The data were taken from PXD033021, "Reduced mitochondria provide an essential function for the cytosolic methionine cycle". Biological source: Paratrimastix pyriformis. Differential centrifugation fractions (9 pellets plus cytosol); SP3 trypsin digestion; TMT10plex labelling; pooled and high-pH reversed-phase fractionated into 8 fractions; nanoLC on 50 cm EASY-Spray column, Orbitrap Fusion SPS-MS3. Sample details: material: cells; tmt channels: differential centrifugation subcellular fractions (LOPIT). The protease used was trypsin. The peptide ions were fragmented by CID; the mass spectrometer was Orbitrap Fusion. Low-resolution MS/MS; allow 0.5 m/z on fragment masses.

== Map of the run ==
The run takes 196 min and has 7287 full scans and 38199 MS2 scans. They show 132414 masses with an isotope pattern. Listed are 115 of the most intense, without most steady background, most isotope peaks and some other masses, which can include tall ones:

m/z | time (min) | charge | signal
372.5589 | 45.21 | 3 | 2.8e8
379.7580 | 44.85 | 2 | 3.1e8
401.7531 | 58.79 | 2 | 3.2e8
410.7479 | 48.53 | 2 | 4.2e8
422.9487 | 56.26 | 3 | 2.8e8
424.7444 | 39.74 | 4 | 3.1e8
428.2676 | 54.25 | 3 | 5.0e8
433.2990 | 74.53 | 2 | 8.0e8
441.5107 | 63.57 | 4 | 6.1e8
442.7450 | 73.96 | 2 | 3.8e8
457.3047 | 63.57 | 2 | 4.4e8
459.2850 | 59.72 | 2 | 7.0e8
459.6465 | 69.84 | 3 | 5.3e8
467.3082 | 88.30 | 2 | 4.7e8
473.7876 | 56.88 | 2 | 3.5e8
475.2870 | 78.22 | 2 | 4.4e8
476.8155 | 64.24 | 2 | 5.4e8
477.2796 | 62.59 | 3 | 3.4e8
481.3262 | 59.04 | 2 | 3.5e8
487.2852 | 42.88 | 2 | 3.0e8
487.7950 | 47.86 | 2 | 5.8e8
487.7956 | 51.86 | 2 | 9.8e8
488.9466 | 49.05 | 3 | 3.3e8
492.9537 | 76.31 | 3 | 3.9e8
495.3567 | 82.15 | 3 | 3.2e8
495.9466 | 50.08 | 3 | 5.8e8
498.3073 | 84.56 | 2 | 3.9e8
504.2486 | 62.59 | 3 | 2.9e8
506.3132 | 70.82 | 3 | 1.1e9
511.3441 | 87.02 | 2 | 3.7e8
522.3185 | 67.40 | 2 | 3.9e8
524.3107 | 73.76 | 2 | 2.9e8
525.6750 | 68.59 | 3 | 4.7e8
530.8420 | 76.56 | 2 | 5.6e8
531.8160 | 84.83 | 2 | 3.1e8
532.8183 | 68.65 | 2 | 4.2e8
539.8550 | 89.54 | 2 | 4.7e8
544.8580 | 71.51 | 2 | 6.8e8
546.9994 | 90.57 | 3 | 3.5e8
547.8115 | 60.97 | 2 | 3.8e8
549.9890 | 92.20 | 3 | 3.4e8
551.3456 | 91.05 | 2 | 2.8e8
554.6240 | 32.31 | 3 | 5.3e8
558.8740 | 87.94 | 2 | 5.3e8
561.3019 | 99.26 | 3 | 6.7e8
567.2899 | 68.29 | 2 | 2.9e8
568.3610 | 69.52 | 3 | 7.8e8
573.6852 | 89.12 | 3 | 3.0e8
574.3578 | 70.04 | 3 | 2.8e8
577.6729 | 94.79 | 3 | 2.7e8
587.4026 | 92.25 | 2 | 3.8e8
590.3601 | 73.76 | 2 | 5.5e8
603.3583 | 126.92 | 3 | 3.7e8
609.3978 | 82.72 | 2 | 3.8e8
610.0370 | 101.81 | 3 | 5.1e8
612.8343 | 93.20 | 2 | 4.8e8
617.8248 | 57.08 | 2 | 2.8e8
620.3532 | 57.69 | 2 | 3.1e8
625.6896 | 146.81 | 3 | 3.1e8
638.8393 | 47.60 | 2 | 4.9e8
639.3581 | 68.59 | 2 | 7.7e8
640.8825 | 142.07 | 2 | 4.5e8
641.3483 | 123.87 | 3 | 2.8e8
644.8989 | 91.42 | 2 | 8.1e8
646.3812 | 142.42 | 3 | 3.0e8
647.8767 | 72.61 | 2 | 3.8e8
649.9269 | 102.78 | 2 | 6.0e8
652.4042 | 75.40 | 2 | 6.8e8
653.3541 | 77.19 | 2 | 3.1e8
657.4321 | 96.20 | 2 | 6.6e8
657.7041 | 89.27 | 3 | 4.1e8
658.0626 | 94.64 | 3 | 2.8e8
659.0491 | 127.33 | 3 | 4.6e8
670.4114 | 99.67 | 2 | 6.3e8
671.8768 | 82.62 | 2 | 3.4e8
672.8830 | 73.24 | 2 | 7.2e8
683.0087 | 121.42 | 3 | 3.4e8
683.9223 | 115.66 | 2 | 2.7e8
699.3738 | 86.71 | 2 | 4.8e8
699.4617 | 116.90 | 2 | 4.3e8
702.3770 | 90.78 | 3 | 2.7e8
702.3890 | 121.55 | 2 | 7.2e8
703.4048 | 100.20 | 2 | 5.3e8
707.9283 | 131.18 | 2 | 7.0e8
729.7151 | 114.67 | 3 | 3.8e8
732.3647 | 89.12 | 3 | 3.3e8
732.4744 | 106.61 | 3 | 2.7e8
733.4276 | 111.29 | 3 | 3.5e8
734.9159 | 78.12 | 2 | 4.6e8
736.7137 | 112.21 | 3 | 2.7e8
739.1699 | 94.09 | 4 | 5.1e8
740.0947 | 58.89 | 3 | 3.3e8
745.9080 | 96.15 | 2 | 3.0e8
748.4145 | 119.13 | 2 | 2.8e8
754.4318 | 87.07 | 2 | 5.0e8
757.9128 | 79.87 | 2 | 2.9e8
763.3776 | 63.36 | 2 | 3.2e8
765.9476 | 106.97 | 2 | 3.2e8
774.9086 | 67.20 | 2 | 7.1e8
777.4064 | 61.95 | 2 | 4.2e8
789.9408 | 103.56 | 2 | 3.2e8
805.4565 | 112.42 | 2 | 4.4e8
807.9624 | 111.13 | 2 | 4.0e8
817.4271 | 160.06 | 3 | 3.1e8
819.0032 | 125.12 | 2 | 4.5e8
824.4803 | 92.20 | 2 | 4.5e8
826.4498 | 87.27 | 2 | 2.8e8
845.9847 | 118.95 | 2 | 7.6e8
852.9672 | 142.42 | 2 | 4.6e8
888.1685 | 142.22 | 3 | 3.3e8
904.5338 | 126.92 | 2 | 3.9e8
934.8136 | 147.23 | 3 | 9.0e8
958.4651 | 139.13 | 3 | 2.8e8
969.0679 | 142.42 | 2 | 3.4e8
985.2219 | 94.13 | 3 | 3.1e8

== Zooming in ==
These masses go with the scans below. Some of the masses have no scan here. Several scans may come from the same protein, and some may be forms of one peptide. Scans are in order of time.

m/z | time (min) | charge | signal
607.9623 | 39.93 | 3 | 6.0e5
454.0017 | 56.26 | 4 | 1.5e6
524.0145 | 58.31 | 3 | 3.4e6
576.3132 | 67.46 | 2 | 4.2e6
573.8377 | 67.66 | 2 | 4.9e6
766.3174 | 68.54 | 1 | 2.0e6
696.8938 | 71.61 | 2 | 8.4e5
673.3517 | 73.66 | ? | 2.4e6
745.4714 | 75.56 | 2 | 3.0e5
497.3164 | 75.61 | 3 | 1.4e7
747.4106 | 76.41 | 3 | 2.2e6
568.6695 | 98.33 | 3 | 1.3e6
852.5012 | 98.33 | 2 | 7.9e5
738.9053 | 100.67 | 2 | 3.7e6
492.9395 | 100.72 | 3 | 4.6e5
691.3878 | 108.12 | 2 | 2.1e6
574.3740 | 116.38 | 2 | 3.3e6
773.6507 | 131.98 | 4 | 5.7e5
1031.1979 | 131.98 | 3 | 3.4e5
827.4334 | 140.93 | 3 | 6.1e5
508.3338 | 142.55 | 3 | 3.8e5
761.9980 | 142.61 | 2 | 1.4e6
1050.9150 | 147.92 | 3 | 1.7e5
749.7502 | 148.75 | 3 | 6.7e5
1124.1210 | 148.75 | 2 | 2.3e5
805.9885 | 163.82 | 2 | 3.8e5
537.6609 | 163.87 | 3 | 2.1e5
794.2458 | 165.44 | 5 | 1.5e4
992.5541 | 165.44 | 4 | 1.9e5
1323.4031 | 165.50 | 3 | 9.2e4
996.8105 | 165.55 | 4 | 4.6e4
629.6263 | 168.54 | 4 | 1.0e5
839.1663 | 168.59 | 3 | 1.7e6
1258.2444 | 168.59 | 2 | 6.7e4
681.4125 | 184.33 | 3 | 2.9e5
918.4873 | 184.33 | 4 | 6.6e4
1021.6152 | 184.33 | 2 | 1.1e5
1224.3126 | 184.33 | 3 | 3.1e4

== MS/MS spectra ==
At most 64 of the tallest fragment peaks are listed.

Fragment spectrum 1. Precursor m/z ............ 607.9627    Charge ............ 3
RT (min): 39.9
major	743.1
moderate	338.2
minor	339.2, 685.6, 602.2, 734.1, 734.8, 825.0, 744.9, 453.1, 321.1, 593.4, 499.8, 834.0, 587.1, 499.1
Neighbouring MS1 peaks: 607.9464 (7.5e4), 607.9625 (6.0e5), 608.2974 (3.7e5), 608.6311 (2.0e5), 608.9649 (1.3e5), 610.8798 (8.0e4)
Best match: [TMT6plex]-RFPTHEQEDDYR
How sure: 85%
Source protein: Auxin transport protein BIG (PAPYR_8637, A0ABQ8UET3)
Annotated peaks:
338.2,y2
685.6,b9^2
734.1,b10-H2O^2
743.1,b10^2

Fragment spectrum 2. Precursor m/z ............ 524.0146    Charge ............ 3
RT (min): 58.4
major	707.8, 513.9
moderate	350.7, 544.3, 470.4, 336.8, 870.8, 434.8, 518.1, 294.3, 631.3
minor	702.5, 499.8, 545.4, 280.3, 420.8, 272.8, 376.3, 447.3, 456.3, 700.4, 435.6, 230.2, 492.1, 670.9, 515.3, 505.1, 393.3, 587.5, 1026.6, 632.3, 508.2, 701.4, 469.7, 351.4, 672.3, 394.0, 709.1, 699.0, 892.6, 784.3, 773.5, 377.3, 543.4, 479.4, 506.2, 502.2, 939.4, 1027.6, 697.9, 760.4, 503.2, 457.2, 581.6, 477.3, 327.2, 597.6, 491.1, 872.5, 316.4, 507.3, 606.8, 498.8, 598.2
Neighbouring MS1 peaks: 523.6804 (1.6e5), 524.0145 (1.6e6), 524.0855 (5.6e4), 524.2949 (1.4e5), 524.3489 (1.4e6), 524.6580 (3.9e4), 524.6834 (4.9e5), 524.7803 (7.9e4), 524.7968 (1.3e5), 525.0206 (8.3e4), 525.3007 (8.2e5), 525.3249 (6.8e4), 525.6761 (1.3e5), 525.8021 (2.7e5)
Best match: [TMT6plex]-K[TMT6plex]IPAASPAK[TMT6plex]
How sure: 99%
Source protein: Auxin transport protein BIG (PAPYR_8637, A0ABQ8UET3)
Annotated peaks:
272.8,y3^2
294.3,b1^2
350.7,b2^2
376.3,y1
377.3,y1 13C
434.8,b4^2
447.3,y2
470.4,b5^2
513.9,b6^2
518.1,prec-H2O^3
544.3,y3
545.4,y3 13C
587.5,b1
631.3,y4
632.3,y4 13C
700.4,b2
701.4,b2 13C
702.5,y5
773.5,y6
1026.6,b6
1027.6,b6 13C

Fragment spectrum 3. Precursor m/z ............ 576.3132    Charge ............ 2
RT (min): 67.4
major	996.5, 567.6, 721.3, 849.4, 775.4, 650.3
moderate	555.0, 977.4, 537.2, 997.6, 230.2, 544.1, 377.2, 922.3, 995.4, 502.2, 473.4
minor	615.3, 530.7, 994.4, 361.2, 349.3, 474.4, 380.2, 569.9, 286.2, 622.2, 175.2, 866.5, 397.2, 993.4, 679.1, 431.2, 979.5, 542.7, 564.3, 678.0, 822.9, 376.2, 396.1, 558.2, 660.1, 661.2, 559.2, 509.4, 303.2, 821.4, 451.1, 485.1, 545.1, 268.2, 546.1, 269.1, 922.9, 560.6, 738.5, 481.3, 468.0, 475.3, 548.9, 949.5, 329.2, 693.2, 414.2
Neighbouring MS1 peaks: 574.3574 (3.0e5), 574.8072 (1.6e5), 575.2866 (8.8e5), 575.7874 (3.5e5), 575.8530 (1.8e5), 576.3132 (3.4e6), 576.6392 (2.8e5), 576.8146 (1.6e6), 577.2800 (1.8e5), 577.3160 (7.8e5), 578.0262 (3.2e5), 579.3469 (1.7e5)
Best match: [TMT6plex]-FC[Carbamidomethyl]LAQQR
How sure: 99%
Source protein: Auxin transport protein BIG (PAPYR_8637, A0ABQ8UET3)
Annotated peaks:
175.2,y1
303.2,y2
349.3,a1
377.2,b1
414.2,y3-NH3
431.2,y3
485.1,y4-NH3
502.2,y4
537.2,b2
567.6,prec-H2O^2
615.3,y5
622.2,a3
650.3,b3
721.3,b4
775.4,y6
821.4,a5
849.4,b5
949.5,a6
977.4,b6

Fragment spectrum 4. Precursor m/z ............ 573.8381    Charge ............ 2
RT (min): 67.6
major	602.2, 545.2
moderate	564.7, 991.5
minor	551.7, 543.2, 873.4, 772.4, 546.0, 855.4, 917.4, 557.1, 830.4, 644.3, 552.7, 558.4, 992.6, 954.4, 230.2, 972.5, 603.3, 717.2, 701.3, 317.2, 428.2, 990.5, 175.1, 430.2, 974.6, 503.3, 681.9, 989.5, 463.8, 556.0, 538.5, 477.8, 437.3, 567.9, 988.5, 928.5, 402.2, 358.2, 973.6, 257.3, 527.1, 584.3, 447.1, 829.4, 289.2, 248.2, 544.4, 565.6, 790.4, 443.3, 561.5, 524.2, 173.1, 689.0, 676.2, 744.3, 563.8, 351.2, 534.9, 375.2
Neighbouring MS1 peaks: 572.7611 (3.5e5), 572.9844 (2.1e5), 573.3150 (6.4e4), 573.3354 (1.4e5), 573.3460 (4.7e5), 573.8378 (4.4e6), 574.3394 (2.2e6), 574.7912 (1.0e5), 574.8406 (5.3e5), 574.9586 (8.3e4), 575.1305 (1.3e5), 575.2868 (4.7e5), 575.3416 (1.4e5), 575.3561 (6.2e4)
Best match: [TMT6plex]-SIDVGATVR
How sure: 99%
Source protein: Auxin transport protein BIG (PAPYR_8637, A0ABQ8UET3)
Annotated peaks:
175.1,y1
317.2,b1
358.2,y3-NH3
375.2,y3
402.2,a2
428.2,y4-H2O
430.2,b2
503.3,y5
545.2,b3
546.0,b3 13C
564.7,prec-H2O^2
602.2,y6
603.3,y6 13C
644.3,b4
701.3,b5
717.2,y7
772.4,b6
830.4,y8
855.4,b7-H2O
873.4,b7
954.4,b8-H2O
972.5,b8
973.6,b8 13C

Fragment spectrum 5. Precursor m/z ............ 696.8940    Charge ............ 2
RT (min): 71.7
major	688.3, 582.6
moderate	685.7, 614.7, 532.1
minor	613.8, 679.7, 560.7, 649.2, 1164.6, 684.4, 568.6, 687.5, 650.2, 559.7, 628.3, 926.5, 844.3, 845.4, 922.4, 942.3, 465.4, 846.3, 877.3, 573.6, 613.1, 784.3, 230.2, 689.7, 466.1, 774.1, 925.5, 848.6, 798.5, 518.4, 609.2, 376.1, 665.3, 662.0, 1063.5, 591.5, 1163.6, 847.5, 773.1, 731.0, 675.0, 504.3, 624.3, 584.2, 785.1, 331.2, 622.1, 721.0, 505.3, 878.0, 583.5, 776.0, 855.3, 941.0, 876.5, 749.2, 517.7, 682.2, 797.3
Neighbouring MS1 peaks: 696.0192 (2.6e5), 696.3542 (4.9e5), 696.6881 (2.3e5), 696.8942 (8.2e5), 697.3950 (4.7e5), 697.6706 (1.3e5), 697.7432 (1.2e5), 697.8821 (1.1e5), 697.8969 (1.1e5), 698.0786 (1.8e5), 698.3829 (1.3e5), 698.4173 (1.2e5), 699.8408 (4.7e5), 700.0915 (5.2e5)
Best match: [TMT6plex]-LVQNIGAHTPN
How sure: 85%
Source protein: Auxin transport protein BIG (PAPYR_8637, A0ABQ8UET3)
Annotated peaks:
230.2,y2
331.2,y3
532.1,b8^2
582.6,b9^2
684.4,b4
925.5,b7
1163.6,b9

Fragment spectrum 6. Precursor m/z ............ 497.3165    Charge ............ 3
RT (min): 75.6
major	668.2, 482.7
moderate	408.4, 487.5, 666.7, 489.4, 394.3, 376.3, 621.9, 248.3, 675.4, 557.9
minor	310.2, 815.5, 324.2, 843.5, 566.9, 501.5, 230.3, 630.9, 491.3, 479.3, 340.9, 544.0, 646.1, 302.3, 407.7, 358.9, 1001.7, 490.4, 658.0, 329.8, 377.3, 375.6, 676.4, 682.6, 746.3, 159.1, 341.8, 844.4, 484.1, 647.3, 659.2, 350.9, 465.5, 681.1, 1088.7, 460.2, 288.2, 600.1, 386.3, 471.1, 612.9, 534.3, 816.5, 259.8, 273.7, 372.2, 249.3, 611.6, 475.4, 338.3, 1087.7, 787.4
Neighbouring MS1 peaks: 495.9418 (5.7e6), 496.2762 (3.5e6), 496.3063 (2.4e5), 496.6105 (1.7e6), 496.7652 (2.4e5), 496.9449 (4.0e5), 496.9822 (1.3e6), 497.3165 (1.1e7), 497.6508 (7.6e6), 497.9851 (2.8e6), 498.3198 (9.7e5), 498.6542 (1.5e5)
Best match: [TMT6plex]-EMILVSVLK[TMT6plex]
How sure: 85%
Source protein: Auxin transport protein BIG (PAPYR_8637, A0ABQ8UET3)
Annotated peaks:
358.9,b4^2
376.3,y1
377.3,y1 13C
408.4,b5^2
489.4,y2
675.4,y4
676.4,y4 13C
815.5,b5
816.5,b5 13C
1001.7,b7

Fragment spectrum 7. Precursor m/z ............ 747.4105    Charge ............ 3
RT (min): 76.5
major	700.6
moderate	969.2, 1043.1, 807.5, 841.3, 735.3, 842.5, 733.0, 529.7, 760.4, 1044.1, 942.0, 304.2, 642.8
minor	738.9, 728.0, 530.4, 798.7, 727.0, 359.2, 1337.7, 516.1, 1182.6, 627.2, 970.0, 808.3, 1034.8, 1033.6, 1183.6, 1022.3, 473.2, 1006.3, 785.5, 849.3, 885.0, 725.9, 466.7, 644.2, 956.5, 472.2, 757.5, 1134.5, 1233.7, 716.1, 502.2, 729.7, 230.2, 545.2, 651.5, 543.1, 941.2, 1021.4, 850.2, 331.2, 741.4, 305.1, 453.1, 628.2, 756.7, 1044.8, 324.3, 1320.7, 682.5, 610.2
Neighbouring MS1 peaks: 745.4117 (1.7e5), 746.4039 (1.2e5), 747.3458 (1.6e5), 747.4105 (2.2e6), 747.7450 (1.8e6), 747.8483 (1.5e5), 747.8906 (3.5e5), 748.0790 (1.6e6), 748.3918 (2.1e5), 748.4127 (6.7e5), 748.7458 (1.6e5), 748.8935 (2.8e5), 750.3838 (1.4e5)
Best match: [TMT6plex]-EIATGK[TMT6plex]PEDITPPEER
How sure: 99%
Source protein: DNA2/NAM7 helicase helicase domain-containing protein (PAPYR_4794, A0ABQ8UPK2)
Annotated peaks:
304.2,y2
331.2,a1
359.2,b1
472.2,b2
529.7,b6^2
530.4,y4
627.2,y5
628.2,y5 13C
642.8,b8^2
644.2,b4
700.6,b9^2
798.7,b11-H2O^2 or y12^2
807.5,b11^2
841.3,y7
849.3,y13^2
885.0,y14^2
942.0,y15^2
956.5,y8
969.2,b14^2
1033.6,b15^2
1182.6,y10
1183.6,y10 13C

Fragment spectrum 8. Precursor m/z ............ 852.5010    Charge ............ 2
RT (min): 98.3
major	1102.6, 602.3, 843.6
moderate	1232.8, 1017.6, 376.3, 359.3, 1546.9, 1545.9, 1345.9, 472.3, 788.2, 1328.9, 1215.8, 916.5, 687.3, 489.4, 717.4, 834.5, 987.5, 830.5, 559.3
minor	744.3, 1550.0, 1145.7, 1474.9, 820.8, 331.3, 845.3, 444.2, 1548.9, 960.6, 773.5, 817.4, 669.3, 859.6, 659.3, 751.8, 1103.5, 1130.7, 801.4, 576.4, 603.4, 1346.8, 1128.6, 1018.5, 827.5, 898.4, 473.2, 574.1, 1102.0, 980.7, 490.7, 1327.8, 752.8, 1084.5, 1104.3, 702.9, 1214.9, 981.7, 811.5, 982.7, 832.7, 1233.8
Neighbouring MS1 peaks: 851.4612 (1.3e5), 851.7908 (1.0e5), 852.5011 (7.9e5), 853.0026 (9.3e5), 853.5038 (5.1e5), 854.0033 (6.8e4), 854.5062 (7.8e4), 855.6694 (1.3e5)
Best match: [TMT6plex]-EISQGTAADLLK[TMT6plex]
How sure: 99%
Source protein: MmpL efflux pump (PAPYR_11017, A0ABQ8U8Y6)
Annotated peaks:
331.3,a1
359.3,b1
376.3,y1
444.2,a2
472.3,b2
473.2,b2 13C
489.4,y2
559.3,b3
602.3,y3
603.4,y3 13C
659.3,a4
669.3,b4-H2O
687.3,b4
717.4,y4
744.3,b5
817.4,a6
827.5,b6-H2O
843.6,prec-H2O^2
845.3,b6
859.6,y6
898.4,b7-H2O
916.5,b7
960.6,y7
987.5,b8
1017.6,y8
1018.5,y8 13C
1084.5,b9-H2O
1102.6,b9
1103.5,b9 13C
1128.6,y9-NH3
1145.7,y9
1214.9,y10-H2O
1215.8,b10 or y10-NH3
1232.8,y10
1233.8,y10 13C
1327.8,y11-H2O
1328.9,b11 or y11-NH3
1345.9,y11
1346.8,y11 13C

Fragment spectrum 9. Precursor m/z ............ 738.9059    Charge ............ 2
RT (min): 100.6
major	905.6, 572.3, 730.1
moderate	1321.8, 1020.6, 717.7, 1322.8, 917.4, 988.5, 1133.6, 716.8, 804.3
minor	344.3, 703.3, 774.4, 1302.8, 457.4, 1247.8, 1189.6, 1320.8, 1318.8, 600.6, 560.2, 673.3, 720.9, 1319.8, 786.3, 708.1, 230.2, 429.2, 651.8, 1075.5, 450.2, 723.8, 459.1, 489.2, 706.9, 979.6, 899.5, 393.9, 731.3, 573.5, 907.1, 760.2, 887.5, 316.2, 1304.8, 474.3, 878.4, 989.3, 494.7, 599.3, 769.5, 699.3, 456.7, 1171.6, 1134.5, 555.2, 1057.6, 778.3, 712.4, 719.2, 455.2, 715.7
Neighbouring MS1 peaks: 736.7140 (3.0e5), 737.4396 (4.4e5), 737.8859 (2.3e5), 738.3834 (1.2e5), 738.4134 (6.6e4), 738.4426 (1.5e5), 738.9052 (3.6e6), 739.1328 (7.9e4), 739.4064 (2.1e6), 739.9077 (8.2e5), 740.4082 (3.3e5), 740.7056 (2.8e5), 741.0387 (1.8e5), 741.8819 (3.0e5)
Best match: [TMT6plex]-NLDMTLASNLR
How sure: 99%
Source protein: DNA2/NAM7 helicase helicase domain-containing protein (PAPYR_4794, A0ABQ8UPK2)
Annotated peaks:
316.2,a1
344.3,b1
457.4,b2
489.2,y4
555.2,b3-NH3
560.2,y5
572.3,b3
573.5,b3 13C
673.3,y6
703.3,b4
730.1,prec-H2O^2
774.4,y7
786.3,b5-H2O
804.3,b5
887.5,y8-H2O
899.5,b6-H2O
905.6,y8
917.4,b6
988.5,b7
989.3,b7 13C
1020.6,y9
1057.6,b8-H2O
1075.5,b8
1133.6,y10
1134.5,y10 13C
1171.6,b9-H2O
1189.6,b9
1302.8,b10

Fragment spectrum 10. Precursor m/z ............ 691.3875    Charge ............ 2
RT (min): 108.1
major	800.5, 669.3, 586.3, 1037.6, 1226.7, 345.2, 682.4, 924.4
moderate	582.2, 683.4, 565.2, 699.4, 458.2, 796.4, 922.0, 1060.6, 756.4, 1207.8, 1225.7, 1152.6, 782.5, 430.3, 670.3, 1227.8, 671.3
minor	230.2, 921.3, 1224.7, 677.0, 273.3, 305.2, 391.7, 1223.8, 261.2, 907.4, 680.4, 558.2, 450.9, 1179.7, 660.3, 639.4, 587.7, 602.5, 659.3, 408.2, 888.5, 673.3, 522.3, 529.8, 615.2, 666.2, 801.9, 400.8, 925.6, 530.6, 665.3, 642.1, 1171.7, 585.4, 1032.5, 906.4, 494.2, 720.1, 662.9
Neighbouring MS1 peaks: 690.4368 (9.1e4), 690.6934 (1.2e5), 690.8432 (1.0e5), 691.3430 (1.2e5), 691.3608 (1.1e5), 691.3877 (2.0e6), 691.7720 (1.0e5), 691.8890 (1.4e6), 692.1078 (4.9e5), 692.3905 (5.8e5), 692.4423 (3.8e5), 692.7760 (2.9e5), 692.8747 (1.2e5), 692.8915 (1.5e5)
Best match: [TMT6plex]-DIQITPYFR
How sure: 99%
Source protein: Auxin transport protein BIG (PAPYR_8637, A0ABQ8UET3)
Annotated peaks:
305.2,y2-NH3
345.2,b1
430.3,a2
458.2,b2
558.2,a3
582.2,y4
586.3,b3
665.3,y5-H2O
666.2,y5-NH3
682.4,prec-H2O^2
699.4,b4
782.5,b5-H2O
796.4,y6
800.5,b5
906.4,y7-H2O
907.4,y7-NH3
924.4,y7
925.6,y7 13C
1032.5,a7
1037.6,y8
1060.6,b7
1179.7,a8
1207.8,b8

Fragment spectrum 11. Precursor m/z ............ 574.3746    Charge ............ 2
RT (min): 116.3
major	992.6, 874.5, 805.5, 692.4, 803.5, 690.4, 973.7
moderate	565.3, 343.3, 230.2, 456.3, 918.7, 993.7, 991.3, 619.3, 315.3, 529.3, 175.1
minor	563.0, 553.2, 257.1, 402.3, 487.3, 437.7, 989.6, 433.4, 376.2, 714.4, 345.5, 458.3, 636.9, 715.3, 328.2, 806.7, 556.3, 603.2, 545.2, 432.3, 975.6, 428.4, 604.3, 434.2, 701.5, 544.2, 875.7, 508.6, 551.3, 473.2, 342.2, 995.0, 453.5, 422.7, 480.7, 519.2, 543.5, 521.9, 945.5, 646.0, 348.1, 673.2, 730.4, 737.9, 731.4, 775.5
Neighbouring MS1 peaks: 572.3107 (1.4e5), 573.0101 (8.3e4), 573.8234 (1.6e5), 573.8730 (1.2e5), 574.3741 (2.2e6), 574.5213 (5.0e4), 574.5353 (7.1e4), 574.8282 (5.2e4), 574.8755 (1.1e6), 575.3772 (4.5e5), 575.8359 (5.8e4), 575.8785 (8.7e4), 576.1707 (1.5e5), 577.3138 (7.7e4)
Best match: [TMT6plex]-LLYALAVR
How sure: 99%
Source protein: Auxin transport protein BIG (PAPYR_8637, A0ABQ8UET3)
Annotated peaks:
175.1,y1
230.2,y4^2
257.1,y2-NH3
315.3,a1
328.2,y3-NH3
343.3,b1
428.4,a2
456.3,b2
458.3,y4
529.3,y5
565.3,prec-H2O^2
619.3,b3
690.4,b4
692.4,y6
775.5,a5
803.5,b5
805.5,y7
806.7,y7 13C
874.5,b6
875.7,b6 13C
973.7,b7

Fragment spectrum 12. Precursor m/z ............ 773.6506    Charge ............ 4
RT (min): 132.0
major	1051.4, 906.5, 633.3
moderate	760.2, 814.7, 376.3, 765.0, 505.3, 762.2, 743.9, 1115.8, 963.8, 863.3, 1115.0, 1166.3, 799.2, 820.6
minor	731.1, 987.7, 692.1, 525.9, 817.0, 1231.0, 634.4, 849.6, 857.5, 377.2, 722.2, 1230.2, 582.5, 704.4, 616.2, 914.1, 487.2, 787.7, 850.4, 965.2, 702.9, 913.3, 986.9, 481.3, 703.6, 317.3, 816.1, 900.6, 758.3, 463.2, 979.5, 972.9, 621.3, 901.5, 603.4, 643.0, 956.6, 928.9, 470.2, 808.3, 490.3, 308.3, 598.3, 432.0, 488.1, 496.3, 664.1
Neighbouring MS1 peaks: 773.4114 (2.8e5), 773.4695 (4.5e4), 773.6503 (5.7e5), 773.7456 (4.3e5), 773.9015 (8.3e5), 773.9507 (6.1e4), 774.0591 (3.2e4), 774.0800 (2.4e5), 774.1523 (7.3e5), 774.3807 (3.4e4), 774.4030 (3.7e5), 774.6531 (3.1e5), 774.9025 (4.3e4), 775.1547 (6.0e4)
Best match: [TMT6plex]-MTEDSSVALQNILGHFQQTEQEK[TMT6plex]
How sure: 99%
Source protein: Auxin transport protein BIG (PAPYR_8637, A0ABQ8UET3)
Annotated peaks:
317.3,y3^2
376.3,y1
377.2,y1 13C
487.2,y2-H2O
496.3,y6^2
505.3,y2
582.5,b9^2
616.2,y3-NH3
633.3,y3
634.4,y3 13C
731.1,y10^2
760.2,b12^2
762.2,y4
787.7,y11^2
863.3,y5
965.2,y14^2
979.5,b7
986.9,b16^2
1051.4,b17^2
1115.0,b18^2
1230.2,b20^2

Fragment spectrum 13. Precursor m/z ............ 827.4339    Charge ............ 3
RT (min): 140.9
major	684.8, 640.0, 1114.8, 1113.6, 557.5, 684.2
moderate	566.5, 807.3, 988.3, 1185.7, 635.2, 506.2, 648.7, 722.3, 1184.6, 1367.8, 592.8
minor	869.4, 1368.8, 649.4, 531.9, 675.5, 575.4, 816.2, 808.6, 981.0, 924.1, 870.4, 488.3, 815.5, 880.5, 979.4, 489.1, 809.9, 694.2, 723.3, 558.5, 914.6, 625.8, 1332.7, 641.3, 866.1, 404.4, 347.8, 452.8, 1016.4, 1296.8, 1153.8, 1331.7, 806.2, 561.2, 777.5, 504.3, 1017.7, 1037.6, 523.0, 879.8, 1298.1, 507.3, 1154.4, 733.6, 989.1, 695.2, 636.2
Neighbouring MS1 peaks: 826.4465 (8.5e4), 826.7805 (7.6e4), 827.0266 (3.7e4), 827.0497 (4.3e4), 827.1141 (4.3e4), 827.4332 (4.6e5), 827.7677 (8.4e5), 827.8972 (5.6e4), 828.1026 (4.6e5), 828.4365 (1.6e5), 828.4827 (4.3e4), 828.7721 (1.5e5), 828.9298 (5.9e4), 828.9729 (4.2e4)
Best match: [TMT6plex]-VHLDLPASSFAPFFSEPYAR
How sure: 99%
Source protein: Auxin transport protein BIG (PAPYR_8637, A0ABQ8UET3)
Annotated peaks:
347.8,b4^2
404.4,b5^2
452.8,b6^2
488.3,b7^2 or y4-H2O
506.2,y4
507.3,y4 13C
531.9,b8^2
557.5,y9^2
575.4,b9^2
592.8,y10^2
635.2,y5
636.2,y5 13C
640.0,b10-H2O^2
648.7,b10^2
675.5,b11-H2O^2
684.8,b11^2
694.2,b4
695.2,b4 13C
722.3,y6
723.3,y6 13C
807.3,b5
869.4,y7
870.4,y7 13C
914.6,b15-H2O^2
988.3,b16^2
1016.4,y8
1113.6,y9
1153.8,b19^2
1184.6,y10
1296.8,b10
1331.7,y11
1367.8,b11
1368.8,b11 13C

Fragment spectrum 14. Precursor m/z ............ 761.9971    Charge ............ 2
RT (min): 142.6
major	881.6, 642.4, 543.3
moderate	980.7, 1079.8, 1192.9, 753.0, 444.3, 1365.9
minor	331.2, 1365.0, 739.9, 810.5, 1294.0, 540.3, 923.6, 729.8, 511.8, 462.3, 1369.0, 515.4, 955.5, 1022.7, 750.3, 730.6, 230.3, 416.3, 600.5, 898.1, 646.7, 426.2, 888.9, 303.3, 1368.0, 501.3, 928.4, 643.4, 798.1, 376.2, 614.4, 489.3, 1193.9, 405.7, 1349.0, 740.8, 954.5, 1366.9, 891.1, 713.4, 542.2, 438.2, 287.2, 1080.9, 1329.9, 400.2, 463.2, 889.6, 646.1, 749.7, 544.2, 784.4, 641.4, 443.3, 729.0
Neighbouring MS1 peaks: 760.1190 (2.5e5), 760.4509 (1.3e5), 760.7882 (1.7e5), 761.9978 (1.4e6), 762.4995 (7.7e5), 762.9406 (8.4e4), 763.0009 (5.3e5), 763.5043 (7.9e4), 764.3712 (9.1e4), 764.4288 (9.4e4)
Best match: [TMT6plex]-TLVVPAIVGLVGR
How sure: 99%
Source protein: MmpL efflux pump (PAPYR_11017, A0ABQ8U8Y6)
Annotated peaks:
303.3,a1
331.2,y3 or b1
416.3,a2
444.3,y4 or b2
501.3,y5
515.4,a3
540.3,y11^2
543.3,b3
544.2,b3 13C
600.5,y6
614.4,a4
642.4,b4
643.4,b4 13C
713.4,y7
753.0,prec-H2O^2
810.5,b6
881.6,y9
923.6,b7
980.7,y10
1022.7,b8
1079.8,y11
1080.9,y11 13C
1192.9,b10 or y12
1349.0,b12

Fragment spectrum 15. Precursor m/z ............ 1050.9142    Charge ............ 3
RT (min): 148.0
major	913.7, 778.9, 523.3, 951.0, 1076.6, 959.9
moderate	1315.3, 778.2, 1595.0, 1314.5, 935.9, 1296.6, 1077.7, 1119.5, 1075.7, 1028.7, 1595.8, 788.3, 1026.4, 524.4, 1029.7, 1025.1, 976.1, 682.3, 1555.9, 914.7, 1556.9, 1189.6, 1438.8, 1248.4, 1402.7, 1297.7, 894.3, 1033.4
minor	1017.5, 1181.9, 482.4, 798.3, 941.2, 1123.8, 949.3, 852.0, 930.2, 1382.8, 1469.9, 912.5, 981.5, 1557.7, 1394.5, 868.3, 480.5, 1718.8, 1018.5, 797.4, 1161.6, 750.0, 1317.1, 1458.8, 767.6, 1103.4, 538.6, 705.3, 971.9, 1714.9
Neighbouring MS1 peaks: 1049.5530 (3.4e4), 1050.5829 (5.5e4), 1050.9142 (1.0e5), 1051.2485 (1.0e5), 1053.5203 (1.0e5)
Best match: [TMT6plex]-MAPASLLPPATDLSPPTALPGATAGVPPGPR picked at isotope +1
How sure: 90%
Source protein: Auxin transport protein BIG (PAPYR_8637, A0ABQ8UET3)
Annotated peaks:
523.3,y5
524.4,y5 13C
778.9,y17^2
913.7,b7
914.7,b7 13C
935.9,y20^2
1028.7,b19-H2O^2
1076.6,y12
1077.7,y12 13C
1119.5,y24^2
1189.6,y13
1314.5,b26^2
1458.8,y16
1555.9,y17
1556.9,y17 13C
1595.0,b14
1595.8,b14 13C

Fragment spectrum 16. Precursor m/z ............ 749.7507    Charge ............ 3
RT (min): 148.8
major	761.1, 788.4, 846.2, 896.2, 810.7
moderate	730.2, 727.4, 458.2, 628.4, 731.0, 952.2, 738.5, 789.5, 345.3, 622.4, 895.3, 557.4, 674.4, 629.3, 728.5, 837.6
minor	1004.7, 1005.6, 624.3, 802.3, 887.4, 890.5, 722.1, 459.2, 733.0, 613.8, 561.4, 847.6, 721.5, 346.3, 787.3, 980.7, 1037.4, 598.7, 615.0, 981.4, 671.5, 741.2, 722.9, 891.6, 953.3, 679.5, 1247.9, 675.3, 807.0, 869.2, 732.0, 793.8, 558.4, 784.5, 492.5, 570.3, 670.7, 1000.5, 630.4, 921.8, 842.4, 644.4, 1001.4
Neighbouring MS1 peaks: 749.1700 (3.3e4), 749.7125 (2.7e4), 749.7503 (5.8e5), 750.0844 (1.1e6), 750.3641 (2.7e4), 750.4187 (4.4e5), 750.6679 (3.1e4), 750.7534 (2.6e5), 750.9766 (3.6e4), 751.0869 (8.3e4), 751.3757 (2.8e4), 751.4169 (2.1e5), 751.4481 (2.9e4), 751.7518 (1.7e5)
Best match: [TMT6plex]-ALFLNPDNENYVAVIGLR
How sure: 99%
Source protein: Auxin transport protein BIG (PAPYR_8637, A0ABQ8UET3)
Annotated peaks:
345.3,y3
458.2,y4
459.2,y4 13C
557.4,y5
561.4,b3
613.8,b9-H2O^2 or b9-NH3^2
622.4,b9^2
624.3,y11^2
628.4,y6
629.3,y6 13C
674.4,b4
675.3,b4 13C
679.5,b10^2
721.5,y13-H2O^2
727.4,y7
728.5,y7 13C
730.2,y13^2
761.1,b11^2
787.3,y14^2
788.4,b5
789.5,b5 13C
810.7,b12^2
846.2,b13^2
890.5,y8
891.6,y8 13C
895.3,b14^2
952.2,b15^2
980.7,b16^2
1000.5,b7
1004.7,y9
1037.4,b17^2

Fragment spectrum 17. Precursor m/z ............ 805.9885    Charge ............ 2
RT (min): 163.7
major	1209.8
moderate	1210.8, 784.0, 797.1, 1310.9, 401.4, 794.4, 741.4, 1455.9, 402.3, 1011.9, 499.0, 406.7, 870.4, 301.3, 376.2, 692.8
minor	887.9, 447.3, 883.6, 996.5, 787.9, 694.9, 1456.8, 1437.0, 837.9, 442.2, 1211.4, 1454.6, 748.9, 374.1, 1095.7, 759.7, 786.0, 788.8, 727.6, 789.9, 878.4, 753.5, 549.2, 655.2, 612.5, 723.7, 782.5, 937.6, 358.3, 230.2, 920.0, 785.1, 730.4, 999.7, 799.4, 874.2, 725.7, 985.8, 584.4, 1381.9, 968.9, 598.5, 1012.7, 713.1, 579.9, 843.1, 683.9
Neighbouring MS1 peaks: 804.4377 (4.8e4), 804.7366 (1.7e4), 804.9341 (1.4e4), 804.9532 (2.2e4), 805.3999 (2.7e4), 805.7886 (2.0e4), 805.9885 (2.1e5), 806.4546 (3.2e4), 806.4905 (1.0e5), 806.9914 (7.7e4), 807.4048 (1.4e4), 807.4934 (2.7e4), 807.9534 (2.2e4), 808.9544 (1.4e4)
Best match: [TMT6plex]-ATPLEAALVDLLR
How sure: 99%
Source protein: Auxin transport protein BIG (PAPYR_8637, A0ABQ8UET3)
Annotated peaks:
301.3,b1
401.4,y3
402.3,b2
584.4,a4
598.5,y5-NH3
612.5,b4
741.4,b5
782.5,y7-NH3
797.1,prec-H2O^2
883.6,b7
996.5,b8
999.7,y9
1095.7,b9
1209.8,y11
1310.9,y12
1437.0,b12

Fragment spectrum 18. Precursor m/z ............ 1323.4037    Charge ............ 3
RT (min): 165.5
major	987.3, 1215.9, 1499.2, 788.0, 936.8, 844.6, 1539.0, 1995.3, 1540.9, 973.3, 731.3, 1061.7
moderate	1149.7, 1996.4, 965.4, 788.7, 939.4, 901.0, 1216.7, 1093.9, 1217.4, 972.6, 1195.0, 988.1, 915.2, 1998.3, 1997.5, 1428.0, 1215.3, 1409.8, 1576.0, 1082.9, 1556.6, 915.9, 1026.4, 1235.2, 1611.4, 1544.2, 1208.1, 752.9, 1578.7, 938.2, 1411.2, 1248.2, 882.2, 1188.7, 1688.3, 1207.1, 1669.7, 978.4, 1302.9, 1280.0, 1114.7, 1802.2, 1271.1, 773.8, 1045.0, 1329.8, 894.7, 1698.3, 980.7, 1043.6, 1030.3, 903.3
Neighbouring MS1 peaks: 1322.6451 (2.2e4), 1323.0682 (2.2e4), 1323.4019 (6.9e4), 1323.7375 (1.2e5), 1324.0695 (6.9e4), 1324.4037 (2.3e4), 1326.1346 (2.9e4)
Best match: [TMT6plex]-QAERPAPPSANLLILATPDIMPILTAAGPTNVDLTR picked at isotope +1
How sure: 90%
Source protein: DNA2/NAM7 helicase helicase domain-containing protein (PAPYR_4794, A0ABQ8UPK2)
Annotated peaks:
788.0,b13^2
844.6,b14^2
915.9,y8
936.8,b16^2
972.6,y9
987.3,b17^2
1043.6,y10
1114.7,y11
1149.7,b20^2
1215.3,b21^2
1215.9,y12
1539.0,y15
1688.3,b14
1995.3,y19
1996.4,y19 13C

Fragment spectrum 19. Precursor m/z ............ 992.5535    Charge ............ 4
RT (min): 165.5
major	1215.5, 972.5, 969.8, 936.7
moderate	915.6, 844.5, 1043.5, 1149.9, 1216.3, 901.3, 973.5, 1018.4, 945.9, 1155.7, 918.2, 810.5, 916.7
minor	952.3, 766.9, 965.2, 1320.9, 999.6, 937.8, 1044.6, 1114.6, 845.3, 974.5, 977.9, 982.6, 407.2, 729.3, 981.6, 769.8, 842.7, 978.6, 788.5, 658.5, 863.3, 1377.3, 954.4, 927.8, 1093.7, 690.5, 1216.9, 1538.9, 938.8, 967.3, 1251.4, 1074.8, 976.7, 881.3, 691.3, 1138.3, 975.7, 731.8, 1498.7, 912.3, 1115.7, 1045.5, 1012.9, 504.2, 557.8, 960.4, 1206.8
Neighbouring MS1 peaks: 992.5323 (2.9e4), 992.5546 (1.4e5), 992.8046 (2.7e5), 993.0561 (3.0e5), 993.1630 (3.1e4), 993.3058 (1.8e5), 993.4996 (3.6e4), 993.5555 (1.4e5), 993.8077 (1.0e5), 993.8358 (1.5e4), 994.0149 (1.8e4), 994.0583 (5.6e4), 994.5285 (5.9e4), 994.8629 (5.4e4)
Best match: [TMT6plex]-QAERPAPPSANLLILATPDIMPILTAAGPTNVDLTR
How sure: 90%
Source protein: DNA2/NAM7 helicase helicase domain-containing protein (PAPYR_4794, A0ABQ8UPK2)
Annotated peaks:
504.2,y4
557.8,y11^2
844.5,b14^2
901.3,b15^2
915.6,y8
916.7,y8 13C
936.7,b16^2
972.5,y9
973.5,y9 13C
1043.5,y10
1044.6,y10 13C
1114.6,y11
1115.7,y11 13C
1149.9,b20^2
1215.5,y12 or b21^2
1498.7,b27^2
1538.9,y15

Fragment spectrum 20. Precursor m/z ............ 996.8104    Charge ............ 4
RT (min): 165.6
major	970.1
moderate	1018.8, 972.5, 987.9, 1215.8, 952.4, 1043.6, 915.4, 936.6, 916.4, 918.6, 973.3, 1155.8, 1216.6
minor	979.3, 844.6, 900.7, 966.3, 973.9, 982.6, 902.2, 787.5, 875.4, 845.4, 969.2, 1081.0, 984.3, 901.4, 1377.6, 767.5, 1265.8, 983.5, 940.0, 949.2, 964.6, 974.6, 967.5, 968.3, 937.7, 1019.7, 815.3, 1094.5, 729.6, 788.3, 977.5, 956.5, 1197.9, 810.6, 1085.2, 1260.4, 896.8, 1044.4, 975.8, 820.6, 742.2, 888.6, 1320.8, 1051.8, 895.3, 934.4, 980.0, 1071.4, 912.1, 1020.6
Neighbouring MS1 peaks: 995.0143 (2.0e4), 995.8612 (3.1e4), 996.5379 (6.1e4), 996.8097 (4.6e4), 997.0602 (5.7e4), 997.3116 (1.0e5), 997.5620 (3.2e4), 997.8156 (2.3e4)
Best match: [TMT6plex]-QAERPAPPSANLLILATPDIM[Oxidation]PILTAAGPTNVDLTR picked at isotope +1
How sure: 75%
Source protein: DNA2/NAM7 helicase helicase domain-containing protein (PAPYR_4794, A0ABQ8UPK2), if the peptide is right
Annotated peaks:
844.6,b14^2
915.4,y8
936.6,b16^2
972.5,y9
979.3,b7
1043.6,y10
1044.4,y10 13C
1215.8,y12

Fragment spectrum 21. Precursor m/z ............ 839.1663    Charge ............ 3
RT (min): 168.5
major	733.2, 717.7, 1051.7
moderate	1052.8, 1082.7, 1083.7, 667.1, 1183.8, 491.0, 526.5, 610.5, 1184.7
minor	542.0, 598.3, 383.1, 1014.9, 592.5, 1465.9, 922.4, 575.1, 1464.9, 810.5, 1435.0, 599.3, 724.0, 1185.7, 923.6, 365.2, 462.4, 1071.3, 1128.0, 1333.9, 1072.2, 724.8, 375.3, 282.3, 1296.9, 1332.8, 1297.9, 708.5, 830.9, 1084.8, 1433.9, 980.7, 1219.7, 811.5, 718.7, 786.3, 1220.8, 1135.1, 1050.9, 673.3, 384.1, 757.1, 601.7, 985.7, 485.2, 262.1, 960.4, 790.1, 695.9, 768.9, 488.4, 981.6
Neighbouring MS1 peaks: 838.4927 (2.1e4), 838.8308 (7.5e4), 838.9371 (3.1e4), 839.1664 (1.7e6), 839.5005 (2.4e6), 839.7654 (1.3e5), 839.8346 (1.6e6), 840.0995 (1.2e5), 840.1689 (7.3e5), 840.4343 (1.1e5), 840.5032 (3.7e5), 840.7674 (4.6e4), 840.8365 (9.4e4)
Best match: [TMT6plex]-LAALPDLGAPAITPAQLNALLSR
How sure: 99%
Source protein: Auxin transport protein BIG (PAPYR_8637, A0ABQ8UET3)
Annotated peaks:
262.1,y2
375.3,y3
491.0,b8^2
526.5,b9^2
542.0,y10^2
592.5,y11^2
598.3,b4
599.3,b4 13C
610.5,b11^2
667.1,b12^2
673.3,y6
708.5,b13-H2O^2
717.7,b13^2
724.0,y14-H2O^2
733.2,y14^2
757.1,b14-H2O^2
810.5,b6
811.5,b6 13C
980.7,b8
981.6,b8 13C
985.7,y9
1051.7,b9 or y21^2
1071.3,b20^2
1082.7,y10
1083.7,y10 13C
1183.8,y11
1184.7,y11 13C
1219.7,b11
1220.8,b11 13C
1296.9,y12
1297.9,y12 13C
1332.8,b12
1433.9,b13
1464.9,y14
1465.9,y14 13C

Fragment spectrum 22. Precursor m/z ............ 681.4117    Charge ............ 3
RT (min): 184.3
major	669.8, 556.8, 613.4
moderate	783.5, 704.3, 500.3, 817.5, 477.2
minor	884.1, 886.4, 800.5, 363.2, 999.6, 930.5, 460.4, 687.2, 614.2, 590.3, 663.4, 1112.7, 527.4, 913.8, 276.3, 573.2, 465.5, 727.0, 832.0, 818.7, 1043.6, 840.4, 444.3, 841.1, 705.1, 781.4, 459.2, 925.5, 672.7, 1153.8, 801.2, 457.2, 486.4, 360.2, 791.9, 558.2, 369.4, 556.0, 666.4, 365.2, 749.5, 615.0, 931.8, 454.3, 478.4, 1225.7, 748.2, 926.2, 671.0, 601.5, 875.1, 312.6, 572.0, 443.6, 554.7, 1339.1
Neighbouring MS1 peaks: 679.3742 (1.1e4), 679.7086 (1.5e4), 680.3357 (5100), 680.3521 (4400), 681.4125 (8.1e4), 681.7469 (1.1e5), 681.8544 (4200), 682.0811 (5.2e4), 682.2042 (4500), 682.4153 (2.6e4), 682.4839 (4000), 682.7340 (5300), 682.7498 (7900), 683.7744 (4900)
Best match: [TMT6plex]-ALLPFDILLLNLNSTR
How sure: 99%
Source protein: DNA2/NAM7 helicase helicase domain-containing protein (PAPYR_4794, A0ABQ8UPK2)
Annotated peaks:
363.2,y3
459.2,y4-H2O
477.2,y4
478.4,y4 13C
500.3,b7^2
527.4,b3
556.8,b8^2
590.3,y5
613.4,b9^2
669.8,b10^2
704.3,y6
727.0,b11^2
749.5,y13-H2O^2
783.5,b12^2
800.5,y7-NH3
817.5,y7
818.7,y7 13C
884.1,b14^2
886.4,b6
930.5,y8
999.6,b7
1043.6,y9
1112.7,b8
1225.7,b9

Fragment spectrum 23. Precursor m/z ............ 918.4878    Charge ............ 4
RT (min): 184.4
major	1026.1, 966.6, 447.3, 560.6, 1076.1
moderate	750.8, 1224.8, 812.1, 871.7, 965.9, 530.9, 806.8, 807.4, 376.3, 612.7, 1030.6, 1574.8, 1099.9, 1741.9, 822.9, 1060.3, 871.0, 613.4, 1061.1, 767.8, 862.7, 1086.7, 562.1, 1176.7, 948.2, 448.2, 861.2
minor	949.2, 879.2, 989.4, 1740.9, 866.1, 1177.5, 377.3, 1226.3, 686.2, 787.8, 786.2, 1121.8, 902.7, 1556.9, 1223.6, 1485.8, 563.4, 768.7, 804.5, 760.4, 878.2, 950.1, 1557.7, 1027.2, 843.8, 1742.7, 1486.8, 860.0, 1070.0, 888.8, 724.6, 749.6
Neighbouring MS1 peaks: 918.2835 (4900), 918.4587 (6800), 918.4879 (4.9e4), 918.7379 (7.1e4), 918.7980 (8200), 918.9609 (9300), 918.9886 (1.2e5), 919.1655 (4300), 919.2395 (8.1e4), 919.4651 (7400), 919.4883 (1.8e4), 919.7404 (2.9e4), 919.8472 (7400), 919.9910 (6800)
Best match: [TMT6plex]-FANPTGTAAYFELQPIVSPFGDGISDWIAK[TMT6plex]
How sure: 99%
Source protein: MmpL efflux pump (PAPYR_11017, A0ABQ8U8Y6)
Annotated peaks:
376.3,y1
447.3,y2
530.9,b9^2
560.6,y3
562.1,b3
760.4,b5
861.2,y14^2 or y5
965.9,y16^2
989.4,b8
1060.3,b18-H2O^2 or b9
1086.7,y18^2
1223.6,b10
1224.8,y20^2
1740.9,b14

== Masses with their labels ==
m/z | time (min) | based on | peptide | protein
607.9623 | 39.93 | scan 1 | [TMT6plex]-RFPTHEQEDDYR | Auxin transport protein BIG (A0ABQ8UET3)
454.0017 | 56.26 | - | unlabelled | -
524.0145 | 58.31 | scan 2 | [TMT6plex]-K[TMT6plex]IPAASPAK[TMT6plex] | Auxin transport protein BIG (A0ABQ8UET3)
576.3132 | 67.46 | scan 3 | [TMT6plex]-FC[Carbamidomethyl]LAQQR | Auxin transport protein BIG (A0ABQ8UET3)
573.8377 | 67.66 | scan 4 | [TMT6plex]-SIDVGATVR | Auxin transport protein BIG (A0ABQ8UET3)
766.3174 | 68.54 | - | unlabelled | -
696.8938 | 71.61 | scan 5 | [TMT6plex]-LVQNIGAHTPN | Auxin transport protein BIG (A0ABQ8UET3)
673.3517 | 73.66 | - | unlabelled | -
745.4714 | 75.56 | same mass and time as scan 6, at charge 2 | [TMT6plex]-EMILVSVLK[TMT6plex] | Auxin transport protein BIG (A0ABQ8UET3)
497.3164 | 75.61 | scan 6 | [TMT6plex]-EMILVSVLK[TMT6plex] | Auxin transport protein BIG (A0ABQ8UET3)
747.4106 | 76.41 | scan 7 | [TMT6plex]-EIATGK[TMT6plex]PEDITPPEER | DNA2/NAM7 helicase helicase domain-containing protein (A0ABQ8UPK2)
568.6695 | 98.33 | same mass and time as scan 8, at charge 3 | [TMT6plex]-EISQGTAADLLK[TMT6plex] | MmpL efflux pump (A0ABQ8U8Y6)
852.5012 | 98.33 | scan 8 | [TMT6plex]-EISQGTAADLLK[TMT6plex] | MmpL efflux pump (A0ABQ8U8Y6)
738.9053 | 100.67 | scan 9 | [TMT6plex]-NLDMTLASNLR | DNA2/NAM7 helicase helicase domain-containing protein (A0ABQ8UPK2)
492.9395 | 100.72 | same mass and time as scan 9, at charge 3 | [TMT6plex]-NLDMTLASNLR | DNA2/NAM7 helicase helicase domain-containing protein (A0ABQ8UPK2)
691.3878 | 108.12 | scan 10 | [TMT6plex]-DIQITPYFR | Auxin transport protein BIG (A0ABQ8UET3)
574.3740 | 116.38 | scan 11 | [TMT6plex]-LLYALAVR | Auxin transport protein BIG (A0ABQ8UET3)
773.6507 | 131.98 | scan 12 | [TMT6plex]-MTEDSSVALQNILGHFQQTEQEK[TMT6plex] | Auxin transport protein BIG (A0ABQ8UET3)
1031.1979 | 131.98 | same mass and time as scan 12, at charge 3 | [TMT6plex]-MTEDSSVALQNILGHFQQTEQEK[TMT6plex] | Auxin transport protein BIG (A0ABQ8UET3)
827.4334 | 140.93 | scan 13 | [TMT6plex]-VHLDLPASSFAPFFSEPYAR | Auxin transport protein BIG (A0ABQ8UET3)
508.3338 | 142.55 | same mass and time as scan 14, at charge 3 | [TMT6plex]-TLVVPAIVGLVGR | MmpL efflux pump (A0ABQ8U8Y6)
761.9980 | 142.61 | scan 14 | [TMT6plex]-TLVVPAIVGLVGR | MmpL efflux pump (A0ABQ8U8Y6)
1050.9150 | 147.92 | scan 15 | [TMT6plex]-MAPASLLPPATDLSPPTALPGATAGVPPGPR picked at isotope +1 | Auxin transport protein BIG (A0ABQ8UET3)
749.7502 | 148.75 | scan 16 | [TMT6plex]-ALFLNPDNENYVAVIGLR | Auxin transport protein BIG (A0ABQ8UET3)
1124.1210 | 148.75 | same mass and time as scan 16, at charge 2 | [TMT6plex]-ALFLNPDNENYVAVIGLR | Auxin transport protein BIG (A0ABQ8UET3)
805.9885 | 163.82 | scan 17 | [TMT6plex]-ATPLEAALVDLLR | Auxin transport protein BIG (A0ABQ8UET3)
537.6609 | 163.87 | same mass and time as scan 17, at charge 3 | [TMT6plex]-ATPLEAALVDLLR | Auxin transport protein BIG (A0ABQ8UET3)
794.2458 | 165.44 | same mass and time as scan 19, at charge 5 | [TMT6plex]-QAERPAPPSANLLILATPDIMPILTAAGPTNVDLTR | DNA2/NAM7 helicase helicase domain-containing protein (A0ABQ8UPK2)
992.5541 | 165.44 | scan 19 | [TMT6plex]-QAERPAPPSANLLILATPDIMPILTAAGPTNVDLTR | DNA2/NAM7 helicase helicase domain-containing protein (A0ABQ8UPK2)
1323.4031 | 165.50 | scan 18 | [TMT6plex]-QAERPAPPSANLLILATPDIMPILTAAGPTNVDLTR picked at isotope +1 | DNA2/NAM7 helicase helicase domain-containing protein (A0ABQ8UPK2)
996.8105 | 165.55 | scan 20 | [TMT6plex]-QAERPAPPSANLLILATPDIM[Oxidation]PILTAAGPTNVDLTR picked at isotope +1 (uncertain) | DNA2/NAM7 helicase helicase domain-containing protein (A0ABQ8UPK2), if the peptide is right
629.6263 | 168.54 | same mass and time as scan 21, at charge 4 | [TMT6plex]-LAALPDLGAPAITPAQLNALLSR | Auxin transport protein BIG (A0ABQ8UET3)
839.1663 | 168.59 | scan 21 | [TMT6plex]-LAALPDLGAPAITPAQLNALLSR | Auxin transport protein BIG (A0ABQ8UET3)
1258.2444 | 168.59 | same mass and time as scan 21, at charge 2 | [TMT6plex]-LAALPDLGAPAITPAQLNALLSR | Auxin transport protein BIG (A0ABQ8UET3)
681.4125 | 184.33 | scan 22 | [TMT6plex]-ALLPFDILLLNLNSTR | DNA2/NAM7 helicase helicase domain-containing protein (A0ABQ8UPK2)
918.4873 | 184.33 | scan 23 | [TMT6plex]-FANPTGTAAYFELQPIVSPFGDGISDWIAK[TMT6plex] | MmpL efflux pump (A0ABQ8U8Y6)
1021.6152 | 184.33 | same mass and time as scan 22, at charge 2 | [TMT6plex]-ALLPFDILLLNLNSTR | DNA2/NAM7 helicase helicase domain-containing protein (A0ABQ8UPK2)
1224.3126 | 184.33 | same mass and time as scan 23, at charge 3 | [TMT6plex]-FANPTGTAAYFELQPIVSPFGDGISDWIAK[TMT6plex] | MmpL efflux pump (A0ABQ8U8Y6)

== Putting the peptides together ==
- Scans 1, 2, 3, 4, 5, 6, 10, 11, 12, 13, 15, 16, 17 and 21: 14 peptides of Auxin transport protein BIG (PAPYR_8637, A0ABQ8UET3). These scans cover residues 193-210, 420-428, 601-609, 793-805, 815-845, 901-923, 1040-1051, 1376-1383, 1431-1450, 1462-1481, 2183-2198 and 2572-2594 of its 2710 residues.
- Scans 7, 9, 18, 19 and 22: 4 peptides of DNA2/NAM7 helicase helicase domain-containing protein (PAPYR_4794, A0ABQ8UPK2). These scans cover residues 232-247, 262-297, 322-337 and 339-349 of its 426 residues. Scan 20 may belong here too.
- Scans 8, 14 and 23: 3 peptides of MmpL efflux pump (PAPYR_11017, A0ABQ8U8Y6). These scans cover residues 390-401, 856-885 and 1146-1158 of its 1237 residues.